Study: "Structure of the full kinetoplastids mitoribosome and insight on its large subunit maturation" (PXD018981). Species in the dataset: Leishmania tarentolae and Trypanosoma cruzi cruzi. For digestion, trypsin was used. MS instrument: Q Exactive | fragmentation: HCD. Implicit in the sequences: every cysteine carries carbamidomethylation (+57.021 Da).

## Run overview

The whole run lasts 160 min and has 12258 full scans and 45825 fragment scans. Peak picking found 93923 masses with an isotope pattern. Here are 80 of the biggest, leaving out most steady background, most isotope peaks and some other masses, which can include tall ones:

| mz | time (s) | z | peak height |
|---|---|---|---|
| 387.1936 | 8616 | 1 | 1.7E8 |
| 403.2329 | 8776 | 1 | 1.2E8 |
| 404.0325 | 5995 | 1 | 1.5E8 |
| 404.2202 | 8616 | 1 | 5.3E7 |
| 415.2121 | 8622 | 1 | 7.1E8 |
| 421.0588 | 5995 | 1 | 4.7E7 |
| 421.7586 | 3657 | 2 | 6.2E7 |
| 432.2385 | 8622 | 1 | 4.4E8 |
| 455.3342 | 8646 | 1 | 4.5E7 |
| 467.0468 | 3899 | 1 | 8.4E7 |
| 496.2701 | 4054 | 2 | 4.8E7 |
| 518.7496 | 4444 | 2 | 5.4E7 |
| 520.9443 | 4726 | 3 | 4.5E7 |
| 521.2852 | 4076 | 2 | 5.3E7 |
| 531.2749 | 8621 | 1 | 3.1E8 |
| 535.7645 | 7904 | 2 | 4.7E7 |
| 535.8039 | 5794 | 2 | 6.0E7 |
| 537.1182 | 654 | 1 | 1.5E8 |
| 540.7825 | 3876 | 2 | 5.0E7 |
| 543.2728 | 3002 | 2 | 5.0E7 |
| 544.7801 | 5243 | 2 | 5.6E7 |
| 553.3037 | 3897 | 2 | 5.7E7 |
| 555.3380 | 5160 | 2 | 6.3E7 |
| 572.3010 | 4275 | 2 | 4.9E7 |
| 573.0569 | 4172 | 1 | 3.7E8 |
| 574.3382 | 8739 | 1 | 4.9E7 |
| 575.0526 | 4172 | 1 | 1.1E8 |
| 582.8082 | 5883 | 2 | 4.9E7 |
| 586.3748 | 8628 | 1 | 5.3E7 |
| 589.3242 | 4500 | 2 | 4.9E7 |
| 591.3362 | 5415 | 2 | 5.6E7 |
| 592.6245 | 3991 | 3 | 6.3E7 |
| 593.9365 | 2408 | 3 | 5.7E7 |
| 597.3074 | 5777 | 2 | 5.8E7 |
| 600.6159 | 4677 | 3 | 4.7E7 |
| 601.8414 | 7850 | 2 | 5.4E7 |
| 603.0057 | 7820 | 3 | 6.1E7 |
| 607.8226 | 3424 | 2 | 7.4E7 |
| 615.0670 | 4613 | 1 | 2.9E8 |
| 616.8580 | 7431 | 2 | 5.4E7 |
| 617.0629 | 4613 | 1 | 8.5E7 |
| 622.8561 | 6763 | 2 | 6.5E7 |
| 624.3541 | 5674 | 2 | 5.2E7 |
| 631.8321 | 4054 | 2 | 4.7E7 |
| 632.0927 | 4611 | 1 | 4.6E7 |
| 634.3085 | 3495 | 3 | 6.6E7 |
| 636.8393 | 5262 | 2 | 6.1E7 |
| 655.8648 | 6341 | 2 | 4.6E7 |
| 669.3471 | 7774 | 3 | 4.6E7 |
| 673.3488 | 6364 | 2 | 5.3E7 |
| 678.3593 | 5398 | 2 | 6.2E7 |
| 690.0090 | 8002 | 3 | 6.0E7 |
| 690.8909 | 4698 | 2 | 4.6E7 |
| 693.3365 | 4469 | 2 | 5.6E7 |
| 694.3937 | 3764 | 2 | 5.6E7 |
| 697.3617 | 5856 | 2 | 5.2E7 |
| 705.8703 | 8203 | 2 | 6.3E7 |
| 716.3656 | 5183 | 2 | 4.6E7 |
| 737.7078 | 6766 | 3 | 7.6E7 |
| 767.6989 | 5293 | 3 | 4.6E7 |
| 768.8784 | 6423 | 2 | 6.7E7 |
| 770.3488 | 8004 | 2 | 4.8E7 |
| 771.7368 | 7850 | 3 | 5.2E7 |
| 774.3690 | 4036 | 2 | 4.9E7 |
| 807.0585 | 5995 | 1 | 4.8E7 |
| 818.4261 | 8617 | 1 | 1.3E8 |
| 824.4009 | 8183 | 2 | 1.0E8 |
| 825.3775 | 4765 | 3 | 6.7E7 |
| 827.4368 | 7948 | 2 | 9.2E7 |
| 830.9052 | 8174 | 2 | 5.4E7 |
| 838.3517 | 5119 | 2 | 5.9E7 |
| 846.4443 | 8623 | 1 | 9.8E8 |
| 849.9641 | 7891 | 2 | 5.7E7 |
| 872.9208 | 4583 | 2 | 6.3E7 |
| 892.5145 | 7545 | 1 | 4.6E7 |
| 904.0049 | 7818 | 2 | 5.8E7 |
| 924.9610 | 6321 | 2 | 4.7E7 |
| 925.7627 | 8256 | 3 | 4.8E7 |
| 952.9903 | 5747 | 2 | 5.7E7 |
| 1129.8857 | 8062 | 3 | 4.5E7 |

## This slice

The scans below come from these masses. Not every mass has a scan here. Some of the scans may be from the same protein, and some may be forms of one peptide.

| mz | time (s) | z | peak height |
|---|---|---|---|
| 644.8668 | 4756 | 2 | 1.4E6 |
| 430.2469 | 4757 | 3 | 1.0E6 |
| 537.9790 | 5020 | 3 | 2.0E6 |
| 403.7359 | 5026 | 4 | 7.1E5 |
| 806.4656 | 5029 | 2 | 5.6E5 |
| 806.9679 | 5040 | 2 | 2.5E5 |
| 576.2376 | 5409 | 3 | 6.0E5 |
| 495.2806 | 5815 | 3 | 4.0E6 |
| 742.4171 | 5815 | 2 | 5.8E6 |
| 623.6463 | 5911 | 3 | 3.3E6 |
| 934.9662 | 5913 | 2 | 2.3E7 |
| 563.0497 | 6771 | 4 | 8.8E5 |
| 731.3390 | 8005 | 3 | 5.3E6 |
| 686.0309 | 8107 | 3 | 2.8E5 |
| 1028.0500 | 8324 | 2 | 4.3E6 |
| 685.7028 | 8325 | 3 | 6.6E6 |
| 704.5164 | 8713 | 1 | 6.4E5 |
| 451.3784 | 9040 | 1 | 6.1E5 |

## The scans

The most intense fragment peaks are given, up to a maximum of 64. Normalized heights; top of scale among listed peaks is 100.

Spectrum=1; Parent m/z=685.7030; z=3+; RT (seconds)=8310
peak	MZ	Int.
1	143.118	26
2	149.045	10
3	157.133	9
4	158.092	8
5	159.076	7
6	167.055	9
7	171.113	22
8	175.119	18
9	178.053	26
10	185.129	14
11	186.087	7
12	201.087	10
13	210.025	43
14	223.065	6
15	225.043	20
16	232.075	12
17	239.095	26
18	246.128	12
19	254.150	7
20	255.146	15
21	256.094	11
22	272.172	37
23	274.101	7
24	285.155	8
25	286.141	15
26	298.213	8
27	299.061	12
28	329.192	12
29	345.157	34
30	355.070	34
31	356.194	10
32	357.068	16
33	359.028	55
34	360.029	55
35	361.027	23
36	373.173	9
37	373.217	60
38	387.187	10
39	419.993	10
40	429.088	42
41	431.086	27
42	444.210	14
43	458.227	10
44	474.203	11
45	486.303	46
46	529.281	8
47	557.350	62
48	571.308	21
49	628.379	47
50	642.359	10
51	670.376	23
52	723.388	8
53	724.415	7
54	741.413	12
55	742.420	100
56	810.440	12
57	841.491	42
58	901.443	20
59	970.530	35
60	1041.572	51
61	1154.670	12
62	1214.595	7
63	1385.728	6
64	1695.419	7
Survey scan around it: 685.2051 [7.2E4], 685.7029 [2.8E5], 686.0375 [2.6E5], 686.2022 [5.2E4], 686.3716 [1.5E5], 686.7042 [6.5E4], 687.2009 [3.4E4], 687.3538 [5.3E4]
Peptide call: VADSALLACLAEVNAAITPR - 99%
Fragment ions: 742.420 (y7); 557.350 (y5); 373.217 (y3); 1041.572 (y10); 628.379 (y6); 486.303 (y4); 841.491 (y8); 272.172 (y2); 970.530 (y9); 345.157 (internal LAC); 143.118 (a2); 670.376 (b7); 171.113 (b2); 901.443 (b9); 175.119 (y1); 255.146 (y2-NH3); 286.141 (b3); 185.129 (internal AL); 444.210 (b5); 741.413 (b8); 1154.670 (y11); 232.075 (internal AC); 474.203 (internal CLAE); 256.094 (internal ADS-H2O); 387.187 (internal DSAL); 356.194 (y3-NH3); 201.087 (internal AE); 373.173 (b4); 157.133 (internal AL-CO); 298.213 (internal ALL); 158.092 (y1-NH3); 285.155 (internal VNA); 186.087 (internal NA); 159.076 (internal SA); 274.101 (internal ADS); 1214.595 (b12); 724.415 (y7-H2O); 1385.728 (y13)

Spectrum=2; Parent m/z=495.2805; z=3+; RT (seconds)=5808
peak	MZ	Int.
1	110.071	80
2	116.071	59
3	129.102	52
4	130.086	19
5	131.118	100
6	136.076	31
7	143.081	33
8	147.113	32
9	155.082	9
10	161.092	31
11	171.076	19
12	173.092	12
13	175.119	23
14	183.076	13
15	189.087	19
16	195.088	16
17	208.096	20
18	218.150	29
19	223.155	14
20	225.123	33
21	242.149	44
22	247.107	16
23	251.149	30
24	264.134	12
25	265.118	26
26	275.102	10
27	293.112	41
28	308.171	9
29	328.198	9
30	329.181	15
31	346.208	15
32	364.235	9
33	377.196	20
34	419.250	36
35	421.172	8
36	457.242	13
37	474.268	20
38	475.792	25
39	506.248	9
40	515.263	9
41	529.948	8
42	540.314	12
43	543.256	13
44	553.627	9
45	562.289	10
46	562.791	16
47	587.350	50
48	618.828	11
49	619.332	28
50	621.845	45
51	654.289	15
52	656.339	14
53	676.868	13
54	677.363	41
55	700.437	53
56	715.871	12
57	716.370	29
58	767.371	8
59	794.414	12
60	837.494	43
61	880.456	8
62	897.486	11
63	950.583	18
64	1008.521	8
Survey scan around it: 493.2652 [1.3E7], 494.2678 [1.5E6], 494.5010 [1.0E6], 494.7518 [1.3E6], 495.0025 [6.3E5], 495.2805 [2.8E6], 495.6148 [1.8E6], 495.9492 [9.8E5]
Peptide call: LQYELHLLQQAK - 99%
Fragment ions: 110.071 (immonium H); 700.437 (y6); 129.102 (y1-H2O); 587.350 (y5); 621.845 (y10++); 242.149 (b2); 837.494 (y7); 293.112 (internal YE); 677.363 (y11-NH3++); 419.250 (y7++); 225.123 (b2-NH3); 147.113 (y1); 136.076 (immonium Y); 251.149 (internal LH); 218.150 (y2); 265.118 (internal YE-CO); 475.792 (y8++); 474.268 (y4); 130.086 (y1-NH3); 950.583 (y8); 329.181 (y3-NH3); 346.208 (y3); 223.155 (internal LH-CO); 676.868 (y11-H2O++); 457.242 (y4-NH3); 543.256 (internal YELH); 540.314 (y9++); 897.486 (b7); 275.102 (internal YE-H2O); 364.235 (internal LHL); 328.198 (y3-H2O); 767.371 (b6-NH3); 421.172 (internal QYE); 880.456 (b7-NH3)

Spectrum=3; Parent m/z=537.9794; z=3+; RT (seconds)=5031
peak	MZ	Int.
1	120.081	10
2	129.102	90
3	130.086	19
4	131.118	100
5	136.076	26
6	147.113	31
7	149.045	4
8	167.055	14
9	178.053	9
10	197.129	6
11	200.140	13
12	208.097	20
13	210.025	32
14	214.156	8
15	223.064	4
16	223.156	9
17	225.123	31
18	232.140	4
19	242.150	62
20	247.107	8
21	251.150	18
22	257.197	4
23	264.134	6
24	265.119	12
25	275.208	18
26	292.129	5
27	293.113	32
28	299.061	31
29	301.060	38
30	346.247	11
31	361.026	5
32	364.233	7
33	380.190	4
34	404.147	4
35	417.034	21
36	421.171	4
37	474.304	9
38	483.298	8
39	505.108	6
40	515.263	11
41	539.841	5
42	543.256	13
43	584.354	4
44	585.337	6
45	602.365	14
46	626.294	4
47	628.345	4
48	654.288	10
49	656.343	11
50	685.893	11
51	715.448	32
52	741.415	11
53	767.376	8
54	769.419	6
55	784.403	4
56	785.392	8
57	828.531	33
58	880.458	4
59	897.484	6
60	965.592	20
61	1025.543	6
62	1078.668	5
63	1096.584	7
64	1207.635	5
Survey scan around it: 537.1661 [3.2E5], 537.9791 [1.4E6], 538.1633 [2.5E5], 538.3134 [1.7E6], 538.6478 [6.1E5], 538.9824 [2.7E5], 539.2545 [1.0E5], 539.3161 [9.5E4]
Compared with scan 2, the neutral mass is about 128.10 Da heavier. The peaks in common include that scan's b2, b7 and y1. Moved by the same mass: that scan's y2 to 346.247 (y3 here), y3 to 474.304 (y4 here), y4 to 602.365 (y5 here), y5 to 715.448 (y6 here), y6 to 828.531 (y7 here).
Peptide call: LQYELHLLQQAKK - 99%
Fragment ions: 129.102 (y1-H2O); 242.150 (b2); 828.531 (y7); 715.448 (y6); 147.113 (y1); 225.123 (b2-NH3); 136.076 (immonium Y); 965.592 (y8); 130.086 (y1-NH3); 275.208 (y2); 602.365 (y5); 543.256 (internal YELH); 685.893 (y11++); 346.247 (y3); 741.415 (y12-NH3++); 474.304 (y4); 483.298 (y8++); 767.376 (b6-NH3); 214.156 (a2); 364.233 (internal LHL); 585.337 (y5-NH3); 897.484 (b7); 1078.668 (y9); 539.841 (y9++); 880.458 (b7-NH3); 380.190 (internal ELH); 257.197 (y2-H2O); 421.171 (internal QYE); 784.403 (b6)

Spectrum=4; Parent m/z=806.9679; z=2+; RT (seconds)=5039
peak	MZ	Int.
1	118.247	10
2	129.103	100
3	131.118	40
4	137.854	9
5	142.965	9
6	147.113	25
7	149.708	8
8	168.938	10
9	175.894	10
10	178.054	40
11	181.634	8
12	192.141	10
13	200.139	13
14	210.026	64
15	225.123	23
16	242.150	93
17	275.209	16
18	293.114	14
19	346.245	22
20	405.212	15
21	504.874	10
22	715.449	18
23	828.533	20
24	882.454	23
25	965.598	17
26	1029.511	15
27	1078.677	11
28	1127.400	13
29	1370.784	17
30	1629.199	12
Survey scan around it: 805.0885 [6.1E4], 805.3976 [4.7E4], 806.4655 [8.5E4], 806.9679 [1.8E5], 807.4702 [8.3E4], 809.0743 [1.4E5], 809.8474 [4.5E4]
Peptide call: LQYELHLLQQAKK picked at isotope +1 - 99%
Fragment ions: 129.103 (y1-H2O); 242.150 (b2); 147.113 (y1); 225.123 (b2-NH3); 346.245 (y3); 828.533 (y7); 715.449 (y6); 1370.784 (y11); 965.598 (y8); 275.209 (y2); 405.212 (b3); 293.114 (internal YE); 200.139 (internal AK); 1078.677 (y9)

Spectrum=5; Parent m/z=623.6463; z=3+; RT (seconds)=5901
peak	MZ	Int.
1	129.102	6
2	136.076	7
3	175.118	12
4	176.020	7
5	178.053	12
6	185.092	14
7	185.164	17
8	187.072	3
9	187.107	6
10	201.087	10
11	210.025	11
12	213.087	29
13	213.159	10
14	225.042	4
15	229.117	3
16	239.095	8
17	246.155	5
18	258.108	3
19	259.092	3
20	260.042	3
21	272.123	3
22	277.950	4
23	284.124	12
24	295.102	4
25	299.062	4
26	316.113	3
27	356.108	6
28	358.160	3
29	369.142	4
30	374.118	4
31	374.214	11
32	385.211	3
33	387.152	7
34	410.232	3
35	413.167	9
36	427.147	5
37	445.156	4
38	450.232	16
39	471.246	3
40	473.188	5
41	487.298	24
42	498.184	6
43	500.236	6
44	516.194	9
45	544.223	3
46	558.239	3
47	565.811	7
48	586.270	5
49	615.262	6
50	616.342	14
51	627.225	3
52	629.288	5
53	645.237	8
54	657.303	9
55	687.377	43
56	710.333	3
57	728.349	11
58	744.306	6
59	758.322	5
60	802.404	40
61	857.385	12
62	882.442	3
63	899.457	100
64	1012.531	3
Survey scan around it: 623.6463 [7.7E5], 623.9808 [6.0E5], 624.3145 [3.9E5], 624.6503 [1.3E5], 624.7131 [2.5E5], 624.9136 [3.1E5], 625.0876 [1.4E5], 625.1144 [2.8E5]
Peptide call: IVEEDAAEIPDAEIQAR - 99%
Fragment ions: 899.457 (y8); 687.377 (y6); 802.404 (y7); 213.087 (internal PD); 487.298 (y4); 185.164 (a2); 450.232 (y8++); 616.342 (y5); 185.092 (internal PD-CO); 857.385 (b8); 175.118 (y1); 284.124 (internal PDA); 374.214 (y3); 728.349 (b7); 213.159 (b2); 201.087 (internal AE); 413.167 (internal PDAE); 657.303 (b6); 387.152 (internal EDAA); 356.108 (internal EED-H2O); 586.270 (b5); 246.155 (y2); 473.188 (internal VEED); 374.118 (internal EED); 445.156 (internal EEDA); 258.108 (internal DAA); 385.211 (internal AAEI); 316.113 (internal EDA); 187.072 (internal DA); 272.123 (internal AAE); 358.160 (internal VEE); 471.246 (b4); 229.117 (internal VE); 710.333 (b7-H2O); 259.092 (internal EE)

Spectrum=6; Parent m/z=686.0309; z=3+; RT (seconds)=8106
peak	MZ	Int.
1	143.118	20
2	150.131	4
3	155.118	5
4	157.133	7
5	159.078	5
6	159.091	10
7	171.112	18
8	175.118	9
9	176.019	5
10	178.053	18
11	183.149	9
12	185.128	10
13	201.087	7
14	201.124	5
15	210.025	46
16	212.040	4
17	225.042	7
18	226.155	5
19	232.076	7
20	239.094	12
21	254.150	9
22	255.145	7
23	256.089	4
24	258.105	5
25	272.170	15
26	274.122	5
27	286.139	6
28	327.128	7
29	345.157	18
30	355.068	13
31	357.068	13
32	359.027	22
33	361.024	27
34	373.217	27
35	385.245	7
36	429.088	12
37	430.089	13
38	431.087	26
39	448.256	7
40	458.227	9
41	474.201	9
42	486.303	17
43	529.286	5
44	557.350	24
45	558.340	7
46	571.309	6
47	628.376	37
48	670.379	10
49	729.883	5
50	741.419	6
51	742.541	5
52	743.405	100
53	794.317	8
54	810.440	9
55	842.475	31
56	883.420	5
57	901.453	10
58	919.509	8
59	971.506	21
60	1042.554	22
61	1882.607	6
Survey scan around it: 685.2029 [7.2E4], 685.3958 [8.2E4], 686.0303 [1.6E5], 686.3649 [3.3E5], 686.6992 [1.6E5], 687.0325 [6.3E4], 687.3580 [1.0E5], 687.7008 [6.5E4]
Compared with scan 1, the neutral mass is about 0.98 Da heavier. Shared peaks include that scan's b8, b9, y1, y2, y3, y4, y5 and y6. Moved by the same mass: scan 1's y7 to 743.405, y8 to 842.475, y9 to 971.506, y10 to 1042.554.
Peptide call: VADSALLACLAEVN(deam)AAITPR - 99%
Fragment ions: 743.405 (y7); 628.376 (y6); 842.475 (y8); 373.217 (y3); 557.350 (y5); 1042.554 (y10); 971.506 (y9); 143.118 (a2); 171.112 (b2); 345.157 (internal LAC); 486.303 (y4); 272.170 (y2); 901.453 (b9); 185.128 (internal AL); 670.379 (b7); 474.201 (internal CLAE); 175.118 (y1); 201.087 (internal AE); 157.133 (internal AL-CO); 255.145 (y2-NH3); 232.076 (internal AC); 385.245 (internal SALL); 286.139 (b3); 741.419 (b8); 274.122 (internal CL); 883.420 (b9-H2O); 159.078 (internal SA)

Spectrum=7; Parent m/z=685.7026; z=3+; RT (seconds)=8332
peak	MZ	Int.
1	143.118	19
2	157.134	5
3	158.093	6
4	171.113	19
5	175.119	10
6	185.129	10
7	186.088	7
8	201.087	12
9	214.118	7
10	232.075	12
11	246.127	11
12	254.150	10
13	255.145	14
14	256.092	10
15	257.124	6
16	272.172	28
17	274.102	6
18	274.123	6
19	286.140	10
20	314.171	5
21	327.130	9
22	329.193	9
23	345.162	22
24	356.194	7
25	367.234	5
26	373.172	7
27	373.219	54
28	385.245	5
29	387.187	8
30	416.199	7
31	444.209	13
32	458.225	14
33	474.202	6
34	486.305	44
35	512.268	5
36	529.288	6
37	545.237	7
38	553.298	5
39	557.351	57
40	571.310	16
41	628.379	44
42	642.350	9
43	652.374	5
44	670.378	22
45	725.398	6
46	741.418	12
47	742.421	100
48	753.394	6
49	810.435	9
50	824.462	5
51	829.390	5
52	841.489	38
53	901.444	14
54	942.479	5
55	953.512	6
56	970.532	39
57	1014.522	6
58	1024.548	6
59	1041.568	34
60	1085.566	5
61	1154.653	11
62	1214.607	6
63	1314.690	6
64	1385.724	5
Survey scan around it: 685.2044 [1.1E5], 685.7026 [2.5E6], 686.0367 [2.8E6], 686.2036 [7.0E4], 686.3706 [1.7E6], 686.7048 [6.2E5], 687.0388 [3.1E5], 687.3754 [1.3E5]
Same precursor as scan 1 and at about the same time. Shared peaks include scan 1's y4, y6, y7, y8, y9, y10, y11 and y13.
Peptide call: VADSALLACLAEVNAAITPR - 99%
Fragment ions: 742.421 (y7); 373.219 (y3); 486.305 (y4); 628.379 (y6); 970.532 (y9); 841.489 (y8); 1041.568 (y10); 272.172 (y2); 670.378 (b7); 345.162 (internal LAC); 171.113 (b2); 143.118 (a2); 901.444 (b9); 255.145 (y2-NH3); 444.209 (b5); 201.087 (internal AE); 741.418 (b8); 232.075 (internal AC); 246.127 (internal CL-CO); 1154.653 (y11); 286.140 (b3); 256.092 (internal ADS-H2O); 175.119 (y1); 185.129 (internal AL); 387.187 (internal DSAL); 214.118 (internal VN); 356.194 (y3-NH3); 186.088 (internal NA); 416.199 (internal ACLA); 373.172 (b4); 158.093 (y1-NH3); 953.512 (y9-NH3); 274.102 (internal ADS); 1024.548 (y10-NH3); 1314.690 (y12); 257.124 (internal NAA); 1214.607 (b12); 474.202 (internal CLAE); 274.123 (internal CL); 725.398 (y7-NH3); 1014.522 (b10); 1385.724 (y13); 157.134 (internal AL-CO); 824.462 (y8-NH3); 385.245 (internal SALL); 1085.566 (b11); 314.171 (internal LAE)

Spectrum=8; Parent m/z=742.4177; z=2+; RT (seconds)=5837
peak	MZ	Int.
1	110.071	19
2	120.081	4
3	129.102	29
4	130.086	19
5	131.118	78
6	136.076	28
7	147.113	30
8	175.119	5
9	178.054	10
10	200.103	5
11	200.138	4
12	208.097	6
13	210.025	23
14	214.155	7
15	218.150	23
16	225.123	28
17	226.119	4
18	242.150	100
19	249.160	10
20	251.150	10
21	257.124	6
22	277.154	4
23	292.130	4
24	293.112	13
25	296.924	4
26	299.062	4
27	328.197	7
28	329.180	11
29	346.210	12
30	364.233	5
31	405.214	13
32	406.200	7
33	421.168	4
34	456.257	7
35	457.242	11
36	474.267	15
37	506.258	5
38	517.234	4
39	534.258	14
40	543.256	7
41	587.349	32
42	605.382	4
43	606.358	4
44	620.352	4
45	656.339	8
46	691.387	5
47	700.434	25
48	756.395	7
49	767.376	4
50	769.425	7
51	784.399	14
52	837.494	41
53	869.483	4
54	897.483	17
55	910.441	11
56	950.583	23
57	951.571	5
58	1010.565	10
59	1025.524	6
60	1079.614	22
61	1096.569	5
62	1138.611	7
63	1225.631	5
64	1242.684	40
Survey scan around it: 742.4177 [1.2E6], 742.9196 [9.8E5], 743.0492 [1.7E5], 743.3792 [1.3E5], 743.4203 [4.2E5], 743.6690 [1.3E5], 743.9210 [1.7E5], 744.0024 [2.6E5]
The same neutral mass as scan 2, in a different charge state and at about the same time. Shared peaks include scan 2's y1, y2, y3, y4, y5, y6, y7 and y8.
Peptide call: LQYELHLLQQAK - 99%
Fragment ions: 242.150 (b2); 837.494 (y7); 1242.684 (y10); 587.349 (y5); 147.113 (y1); 129.102 (y1-H2O); 225.123 (b2-NH3); 136.076 (immonium Y); 700.434 (y6); 218.150 (y2); 950.583 (y8); 1079.614 (y9); 130.086 (y1-NH3); 110.071 (immonium H); 897.483 (b7); 474.267 (y4); 534.258 (b4); 784.399 (b6); 293.112 (internal YE); 405.214 (b3); 346.210 (y3); 329.180 (y3-NH3); 457.242 (y4-NH3); 1010.565 (b8); 251.150 (internal LH); 214.155 (a2); 456.257 (y4-H2O); 328.197 (y3-H2O); 543.256 (internal YELH); 406.200 (internal YEL); 257.124 (internal QQ); 364.233 (internal LHL); 506.258 (a4); 200.103 (internal QA); 292.130 (internal QY); 767.376 (b6-NH3); 517.234 (b4-NH3); 869.483 (a7); 200.138 (y2-H2O)

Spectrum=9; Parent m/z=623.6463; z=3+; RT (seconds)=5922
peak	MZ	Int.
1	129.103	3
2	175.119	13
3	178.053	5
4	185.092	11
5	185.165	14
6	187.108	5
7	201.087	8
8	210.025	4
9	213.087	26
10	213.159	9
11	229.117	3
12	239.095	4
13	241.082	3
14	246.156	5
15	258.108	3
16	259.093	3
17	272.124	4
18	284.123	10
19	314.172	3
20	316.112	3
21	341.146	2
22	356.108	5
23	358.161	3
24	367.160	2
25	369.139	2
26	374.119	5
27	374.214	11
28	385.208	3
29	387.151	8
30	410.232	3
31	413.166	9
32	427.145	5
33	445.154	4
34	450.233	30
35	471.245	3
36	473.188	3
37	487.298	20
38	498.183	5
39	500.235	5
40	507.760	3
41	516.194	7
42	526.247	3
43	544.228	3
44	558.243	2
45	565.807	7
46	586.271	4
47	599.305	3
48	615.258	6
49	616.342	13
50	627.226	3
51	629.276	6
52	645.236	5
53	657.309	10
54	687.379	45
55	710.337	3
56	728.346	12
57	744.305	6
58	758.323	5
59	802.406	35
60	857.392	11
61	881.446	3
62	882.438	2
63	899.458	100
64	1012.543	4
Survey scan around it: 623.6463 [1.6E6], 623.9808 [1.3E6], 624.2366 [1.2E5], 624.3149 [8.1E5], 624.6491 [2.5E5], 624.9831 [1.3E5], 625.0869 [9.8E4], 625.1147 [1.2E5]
The same precursor as scan 5 and at about the same time. The peaks in common include that scan's y2, y3, y4, y5, y6, y7, y8 and y8++.
Peptide call: IVEEDAAEIPDAEIQAR - 99%
Fragment ions: 899.458 (y8); 687.379 (y6); 802.406 (y7); 450.233 (y8++); 213.087 (internal PD); 487.298 (y4); 185.165 (a2); 175.119 (y1); 616.342 (y5); 728.346 (b7); 857.392 (b8); 185.092 (internal PD-CO); 374.214 (y3); 284.123 (internal PDA); 657.309 (b6); 413.166 (internal PDAE); 213.159 (b2); 201.087 (internal AE); 387.151 (internal EDAA); 356.108 (internal EED-H2O); 374.119 (internal EED); 246.156 (y2); 272.124 (internal AAE); 1012.543 (y9); 586.271 (b5); 445.154 (internal EEDA); 258.108 (internal DAA); 473.188 (internal VEED); 316.112 (internal EDA); 385.208 (internal AAEI); 314.172 (internal AEI); 710.337 (b7-H2O); 229.117 (internal VE); 471.245 (b4); 241.082 (internal EE-H2O); 259.093 (internal EE); 526.247 (internal PDAEI); 881.446 (y8-H2O); 358.161 (internal VEE); 882.438 (y8-NH3)

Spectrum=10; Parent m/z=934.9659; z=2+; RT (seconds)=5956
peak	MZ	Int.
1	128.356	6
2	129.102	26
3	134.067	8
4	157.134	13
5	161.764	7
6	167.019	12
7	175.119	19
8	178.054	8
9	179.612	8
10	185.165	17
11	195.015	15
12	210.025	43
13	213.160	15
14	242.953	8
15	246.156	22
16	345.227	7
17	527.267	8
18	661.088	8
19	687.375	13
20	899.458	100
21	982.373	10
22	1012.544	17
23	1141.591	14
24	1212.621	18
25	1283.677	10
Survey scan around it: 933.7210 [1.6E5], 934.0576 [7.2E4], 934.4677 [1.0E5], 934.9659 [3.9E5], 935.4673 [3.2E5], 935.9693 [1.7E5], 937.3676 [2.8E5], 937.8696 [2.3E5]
The same neutral mass as scan 5, in a different charge state. Shared peaks include scan 5's b2, y1, y2, y6 and y8.
Peptide call: IVEEDAAEIPDAEIQAR - 99%
Fragment ions: 899.458 (y8); 246.156 (y2); 175.119 (y1); 1212.621 (y11); 185.165 (a2); 1012.544 (y9); 213.160 (b2); 1141.591 (y10); 687.375 (y6)

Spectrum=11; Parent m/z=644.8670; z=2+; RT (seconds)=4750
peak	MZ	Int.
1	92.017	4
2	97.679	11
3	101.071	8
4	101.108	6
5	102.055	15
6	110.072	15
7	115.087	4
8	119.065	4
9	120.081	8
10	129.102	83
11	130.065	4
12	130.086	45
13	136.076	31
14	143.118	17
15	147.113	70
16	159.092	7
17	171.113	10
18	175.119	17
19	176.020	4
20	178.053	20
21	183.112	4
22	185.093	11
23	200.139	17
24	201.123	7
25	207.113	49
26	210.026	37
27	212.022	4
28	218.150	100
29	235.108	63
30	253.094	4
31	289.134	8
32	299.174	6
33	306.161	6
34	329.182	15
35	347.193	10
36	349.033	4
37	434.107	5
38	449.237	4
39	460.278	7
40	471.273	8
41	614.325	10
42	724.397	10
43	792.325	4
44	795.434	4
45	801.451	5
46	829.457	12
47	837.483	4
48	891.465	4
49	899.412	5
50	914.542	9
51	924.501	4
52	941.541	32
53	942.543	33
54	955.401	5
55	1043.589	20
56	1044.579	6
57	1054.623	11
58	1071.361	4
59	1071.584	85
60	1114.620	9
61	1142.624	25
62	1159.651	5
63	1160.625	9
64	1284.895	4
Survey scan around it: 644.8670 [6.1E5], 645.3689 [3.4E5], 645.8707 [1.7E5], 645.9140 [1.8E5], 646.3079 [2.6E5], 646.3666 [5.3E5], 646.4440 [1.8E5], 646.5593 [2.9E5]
Peptide call: AYLPREVLEAK - 99%
Fragment ions: 218.150 (y2); 1071.584 (b9); 129.102 (y1-H2O); 147.113 (y1); 235.108 (b2); 207.113 (a2); 130.086 (y1-NH3); 942.543 (b8); 941.541 (y8); 136.076 (immonium Y); 1142.624 (b10); 1043.589 (a9); 200.139 (y2-H2O); 102.055 (immonium E); 329.182 (y3-H2O); 829.457 (b7); 1054.623 (y9); 724.397 (internal PREVLE); 347.193 (y3); 1114.620 (a10); 914.542 (a8); 471.273 (y8++); 201.123 (y2-NH3); 460.278 (y4); 101.108 (immonium K)

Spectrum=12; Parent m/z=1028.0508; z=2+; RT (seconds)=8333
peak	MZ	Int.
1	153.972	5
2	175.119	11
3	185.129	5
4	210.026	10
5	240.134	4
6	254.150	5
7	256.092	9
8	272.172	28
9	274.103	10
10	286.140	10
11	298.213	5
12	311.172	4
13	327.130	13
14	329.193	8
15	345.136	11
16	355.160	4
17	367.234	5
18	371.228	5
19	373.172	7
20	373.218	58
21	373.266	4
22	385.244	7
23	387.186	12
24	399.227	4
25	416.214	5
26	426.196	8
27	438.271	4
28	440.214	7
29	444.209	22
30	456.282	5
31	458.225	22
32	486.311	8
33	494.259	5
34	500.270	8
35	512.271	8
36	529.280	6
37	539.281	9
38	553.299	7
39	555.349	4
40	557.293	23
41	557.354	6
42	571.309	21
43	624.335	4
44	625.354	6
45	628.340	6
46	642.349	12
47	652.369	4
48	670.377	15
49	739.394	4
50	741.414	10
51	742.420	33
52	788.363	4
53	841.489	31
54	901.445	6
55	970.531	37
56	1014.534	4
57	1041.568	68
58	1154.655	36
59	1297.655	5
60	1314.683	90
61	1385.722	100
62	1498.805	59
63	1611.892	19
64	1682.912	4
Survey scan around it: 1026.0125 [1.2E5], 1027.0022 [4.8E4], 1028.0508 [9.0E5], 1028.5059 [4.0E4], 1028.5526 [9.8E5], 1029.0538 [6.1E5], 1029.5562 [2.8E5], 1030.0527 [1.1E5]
Same neutral mass as scan 1, in a different charge state and at about the same time. The peaks in common include scan 1's y2, y3, y7, y8, y9, y10, y11 and y13.
Peptide call: VADSALLACLAEVNAAITPR - 99%
Fragment ions: 1385.722 (y13); 1314.683 (y12); 1041.568 (y10); 1498.805 (y14); 373.218 (y3); 970.531 (y9); 1154.655 (y11); 742.420 (y7); 841.489 (y8); 272.172 (y2); 557.293 (b6); 444.209 (b5); 1611.892 (y15); 670.377 (b7); 387.186 (internal DSAL); 175.119 (y1); 274.103 (internal ADS); 286.140 (b3); 741.414 (b8); 256.092 (internal ADS-H2O); 539.281 (b6-H2O); 426.196 (b5-H2O); 385.244 (internal SALL); 373.172 (b4); 901.445 (b9); 416.214 (a5); 1297.655 (y12-NH3); 298.213 (internal ALL); 185.129 (internal AL); 1014.534 (b10); 652.369 (b7-H2O); 1682.912 (y16); 355.160 (b4-H2O)

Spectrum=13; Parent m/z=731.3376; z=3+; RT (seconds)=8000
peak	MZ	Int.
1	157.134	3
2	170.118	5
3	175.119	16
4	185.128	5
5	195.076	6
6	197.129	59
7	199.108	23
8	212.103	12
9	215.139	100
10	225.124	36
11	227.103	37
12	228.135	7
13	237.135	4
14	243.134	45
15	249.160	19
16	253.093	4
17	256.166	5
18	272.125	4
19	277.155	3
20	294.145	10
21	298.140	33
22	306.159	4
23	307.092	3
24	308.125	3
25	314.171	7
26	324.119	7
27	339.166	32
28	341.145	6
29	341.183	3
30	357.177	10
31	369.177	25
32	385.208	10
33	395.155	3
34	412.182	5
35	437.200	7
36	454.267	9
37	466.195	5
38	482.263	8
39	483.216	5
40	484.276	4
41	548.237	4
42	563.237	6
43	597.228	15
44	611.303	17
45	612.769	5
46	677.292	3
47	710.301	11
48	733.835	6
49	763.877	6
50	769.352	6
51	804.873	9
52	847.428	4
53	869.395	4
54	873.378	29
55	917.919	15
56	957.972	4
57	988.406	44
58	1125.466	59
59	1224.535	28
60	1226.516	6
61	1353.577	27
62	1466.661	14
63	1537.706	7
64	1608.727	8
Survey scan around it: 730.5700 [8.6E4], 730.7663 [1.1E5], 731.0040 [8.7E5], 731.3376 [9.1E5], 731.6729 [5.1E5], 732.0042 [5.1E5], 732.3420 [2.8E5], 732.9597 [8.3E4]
Peptide call: ELNPEAALEVHDYLCMMR picked at isotope +1 - 99%
Fragment ions: 215.139 (a2); 1125.466 (y8); 243.134 (b2); 988.406 (y7); 227.103 (internal PE); 225.124 (b2-H2O); 298.140 (internal PEA); 339.166 (b3-H2O); 873.378 (y6); 1224.535 (y9); 1353.577 (y10); 369.177 (internal PEAA); 199.108 (internal PE-CO); 249.160 (internal YL-CO); 611.303 (internal PEAALE); 175.119 (y1); 597.228 (y4); 917.919 (y15++); 1466.661 (y11); 212.103 (internal NP); 357.177 (b3); 385.208 (internal EAAL); 804.873 (y13++); 482.263 (internal PEAAL); 1608.727 (y13); 228.135 (internal LN); 1537.706 (y12); 314.171 (internal ALE); 437.200 (y3); 341.145 (internal NPE); 563.237 (y8++); 769.352 (y12++); 733.835 (y11++); 612.769 (y9++); 185.128 (internal AL); 256.166 (internal AAL); 412.182 (internal NPEA); 253.093 (internal HD); 237.135 (internal VH); 869.395 (y14++); 272.125 (internal EAA); 306.159 (y2); 157.134 (internal AL-CO); 277.155 (internal YL); 677.292 (y10++)

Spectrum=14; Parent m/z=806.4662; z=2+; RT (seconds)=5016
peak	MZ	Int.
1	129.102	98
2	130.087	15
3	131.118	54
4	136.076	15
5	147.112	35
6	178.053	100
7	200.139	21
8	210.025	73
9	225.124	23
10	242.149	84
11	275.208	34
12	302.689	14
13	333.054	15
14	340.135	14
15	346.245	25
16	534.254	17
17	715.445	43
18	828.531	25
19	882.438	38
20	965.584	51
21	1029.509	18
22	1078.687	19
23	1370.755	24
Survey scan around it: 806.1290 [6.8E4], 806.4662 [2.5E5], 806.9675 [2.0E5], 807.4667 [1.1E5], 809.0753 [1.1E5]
Same neutral mass as scan 3, at another charge and at about the same time. Shared peaks include that scan's b2, y1, y2, y3, y6, y7, y8 and y9.
Peptide call: LQYELHLLQQAKK - 99%
Fragment ions: 129.102 (y1-H2O); 242.149 (b2); 965.584 (y8); 715.445 (y6); 147.112 (y1); 275.208 (y2); 346.245 (y3); 828.531 (y7); 1370.755 (y11); 225.124 (b2-NH3); 200.139 (internal AK); 1078.687 (y9); 534.254 (b4); 136.076 (immonium Y); 130.087 (y1-NH3)

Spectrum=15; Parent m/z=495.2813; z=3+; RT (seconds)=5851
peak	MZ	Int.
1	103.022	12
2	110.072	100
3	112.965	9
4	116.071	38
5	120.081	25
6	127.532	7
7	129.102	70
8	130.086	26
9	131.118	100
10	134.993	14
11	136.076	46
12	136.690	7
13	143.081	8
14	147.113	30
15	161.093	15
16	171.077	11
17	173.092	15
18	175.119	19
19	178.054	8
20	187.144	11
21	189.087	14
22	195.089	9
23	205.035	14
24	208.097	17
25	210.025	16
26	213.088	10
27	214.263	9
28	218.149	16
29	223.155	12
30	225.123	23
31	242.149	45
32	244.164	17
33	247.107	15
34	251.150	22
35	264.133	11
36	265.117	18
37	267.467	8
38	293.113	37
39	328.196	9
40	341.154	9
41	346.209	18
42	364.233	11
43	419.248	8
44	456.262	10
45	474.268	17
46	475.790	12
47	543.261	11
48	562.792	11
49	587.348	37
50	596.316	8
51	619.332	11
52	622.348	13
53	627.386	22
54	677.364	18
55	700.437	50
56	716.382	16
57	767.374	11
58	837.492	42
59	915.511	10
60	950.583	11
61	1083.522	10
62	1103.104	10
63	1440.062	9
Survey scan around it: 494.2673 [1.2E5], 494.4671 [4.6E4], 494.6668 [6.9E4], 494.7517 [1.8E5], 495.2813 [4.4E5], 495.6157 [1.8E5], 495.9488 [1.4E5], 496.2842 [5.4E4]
The same neutral mass as scan 8, at another charge and at about the same time. Recurring here: that scan's y1, y2, y3, y4, y5, y6, y7 and y8.
Peptide call: LQYELHLLQQAK - 99%
Fragment ions: 110.072 (immonium H); 129.102 (y1-H2O); 700.437 (y6); 136.076 (immonium Y); 242.149 (b2); 837.492 (y7); 587.348 (y5); 147.113 (y1); 130.086 (y1-NH3); 225.123 (b2-NH3); 346.209 (y3); 677.364 (y11-NH3++); 474.268 (y4); 218.149 (y2); 475.790 (y8++); 364.233 (internal LHL); 950.583 (y8); 767.374 (b6-NH3); 328.196 (y3-H2O); 419.248 (y7++)

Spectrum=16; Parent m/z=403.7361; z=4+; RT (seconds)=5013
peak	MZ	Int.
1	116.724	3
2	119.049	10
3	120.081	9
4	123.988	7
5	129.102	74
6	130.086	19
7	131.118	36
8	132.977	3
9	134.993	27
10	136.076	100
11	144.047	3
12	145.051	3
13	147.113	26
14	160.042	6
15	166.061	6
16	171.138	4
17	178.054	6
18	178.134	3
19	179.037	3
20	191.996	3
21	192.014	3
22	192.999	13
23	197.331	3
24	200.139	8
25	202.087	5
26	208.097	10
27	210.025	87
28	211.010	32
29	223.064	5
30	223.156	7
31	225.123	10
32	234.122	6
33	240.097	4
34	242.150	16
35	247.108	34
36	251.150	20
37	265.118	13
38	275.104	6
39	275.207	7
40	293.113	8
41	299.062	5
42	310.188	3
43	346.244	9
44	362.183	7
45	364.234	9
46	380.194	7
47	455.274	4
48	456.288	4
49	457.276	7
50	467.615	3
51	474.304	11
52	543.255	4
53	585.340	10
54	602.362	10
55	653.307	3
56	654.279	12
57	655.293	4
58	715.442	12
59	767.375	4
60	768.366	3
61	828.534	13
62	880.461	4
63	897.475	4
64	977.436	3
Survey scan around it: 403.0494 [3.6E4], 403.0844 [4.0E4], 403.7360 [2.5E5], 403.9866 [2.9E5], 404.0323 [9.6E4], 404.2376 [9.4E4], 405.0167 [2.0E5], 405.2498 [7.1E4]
The same neutral mass as scan 3, in a different charge state and at about the same time. The peaks in common include that scan's b7, y1, y2, y3, y4, y5, y6 and y7.
Peptide call: LQYELHLLQQAKK - 99%
Fragment ions: 136.076 (immonium Y); 129.102 (y1-H2O); 147.113 (y1); 130.086 (y1-NH3); 242.150 (b2); 828.534 (y7); 715.442 (y6); 474.304 (y4); 225.123 (b2-NH3); 602.362 (y5); 585.340 (y5-NH3); 364.234 (internal LHL); 346.244 (y3); 275.207 (y2); 457.276 (y4-NH3); 380.194 (internal ELH); 362.183 (internal ELH-H2O); 767.375 (b6-NH3); 897.475 (b7); 543.255 (internal YELH); 880.461 (b7-NH3)

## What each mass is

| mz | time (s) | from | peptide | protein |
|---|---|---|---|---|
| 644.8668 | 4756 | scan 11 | AYLPREVLEAK | Uncharacterized protein (A0A640KMF6) |
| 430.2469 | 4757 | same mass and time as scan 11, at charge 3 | AYLPREVLEAK | Uncharacterized protein (A0A640KMF6) |
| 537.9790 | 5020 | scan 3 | LQYELHLLQQAKK | Uncharacterized protein (A0A640KMF6) |
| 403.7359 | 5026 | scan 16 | LQYELHLLQQAKK | Uncharacterized protein (A0A640KMF6) |
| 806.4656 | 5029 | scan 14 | LQYELHLLQQAKK | Uncharacterized protein (A0A640KMF6) |
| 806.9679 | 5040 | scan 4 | LQYELHLLQQAKK picked at isotope +1 | Uncharacterized protein (A0A640KMF6) |
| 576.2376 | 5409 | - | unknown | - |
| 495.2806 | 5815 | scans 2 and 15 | LQYELHLLQQAK | Uncharacterized protein (A0A640KMF6) |
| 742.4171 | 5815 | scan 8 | LQYELHLLQQAK | Uncharacterized protein (A0A640KMF6) |
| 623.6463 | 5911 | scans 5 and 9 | IVEEDAAEIPDAEIQAR | Uncharacterized protein (A0A640KMF6) |
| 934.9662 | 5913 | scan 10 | IVEEDAAEIPDAEIQAR | Uncharacterized protein (A0A640KMF6) |
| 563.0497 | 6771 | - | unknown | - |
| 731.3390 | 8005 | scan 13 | ELNPEAALEVHDYLCMMR picked at isotope +1 | Uncharacterized protein (A0A640KMF6) |
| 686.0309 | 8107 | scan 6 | VADSALLACLAEVN(deam)AAITPR | Uncharacterized protein (A0A640KMF6) |
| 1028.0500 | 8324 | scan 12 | VADSALLACLAEVNAAITPR | Uncharacterized protein (A0A640KMF6) |
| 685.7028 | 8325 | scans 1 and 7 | VADSALLACLAEVNAAITPR | Uncharacterized protein (A0A640KMF6) |
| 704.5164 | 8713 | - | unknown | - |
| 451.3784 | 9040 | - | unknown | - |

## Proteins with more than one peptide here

- Scans 1, 2, 3, 4, 5, 6, 7, 8, 9, 10, 11, 12, 13, 14, 15 and 16: 6 peptides of Uncharacterized protein (LtaPh_3028900, A0A640KMF6). These scans cover residues 102-134 and 143-188 of its 457 residues.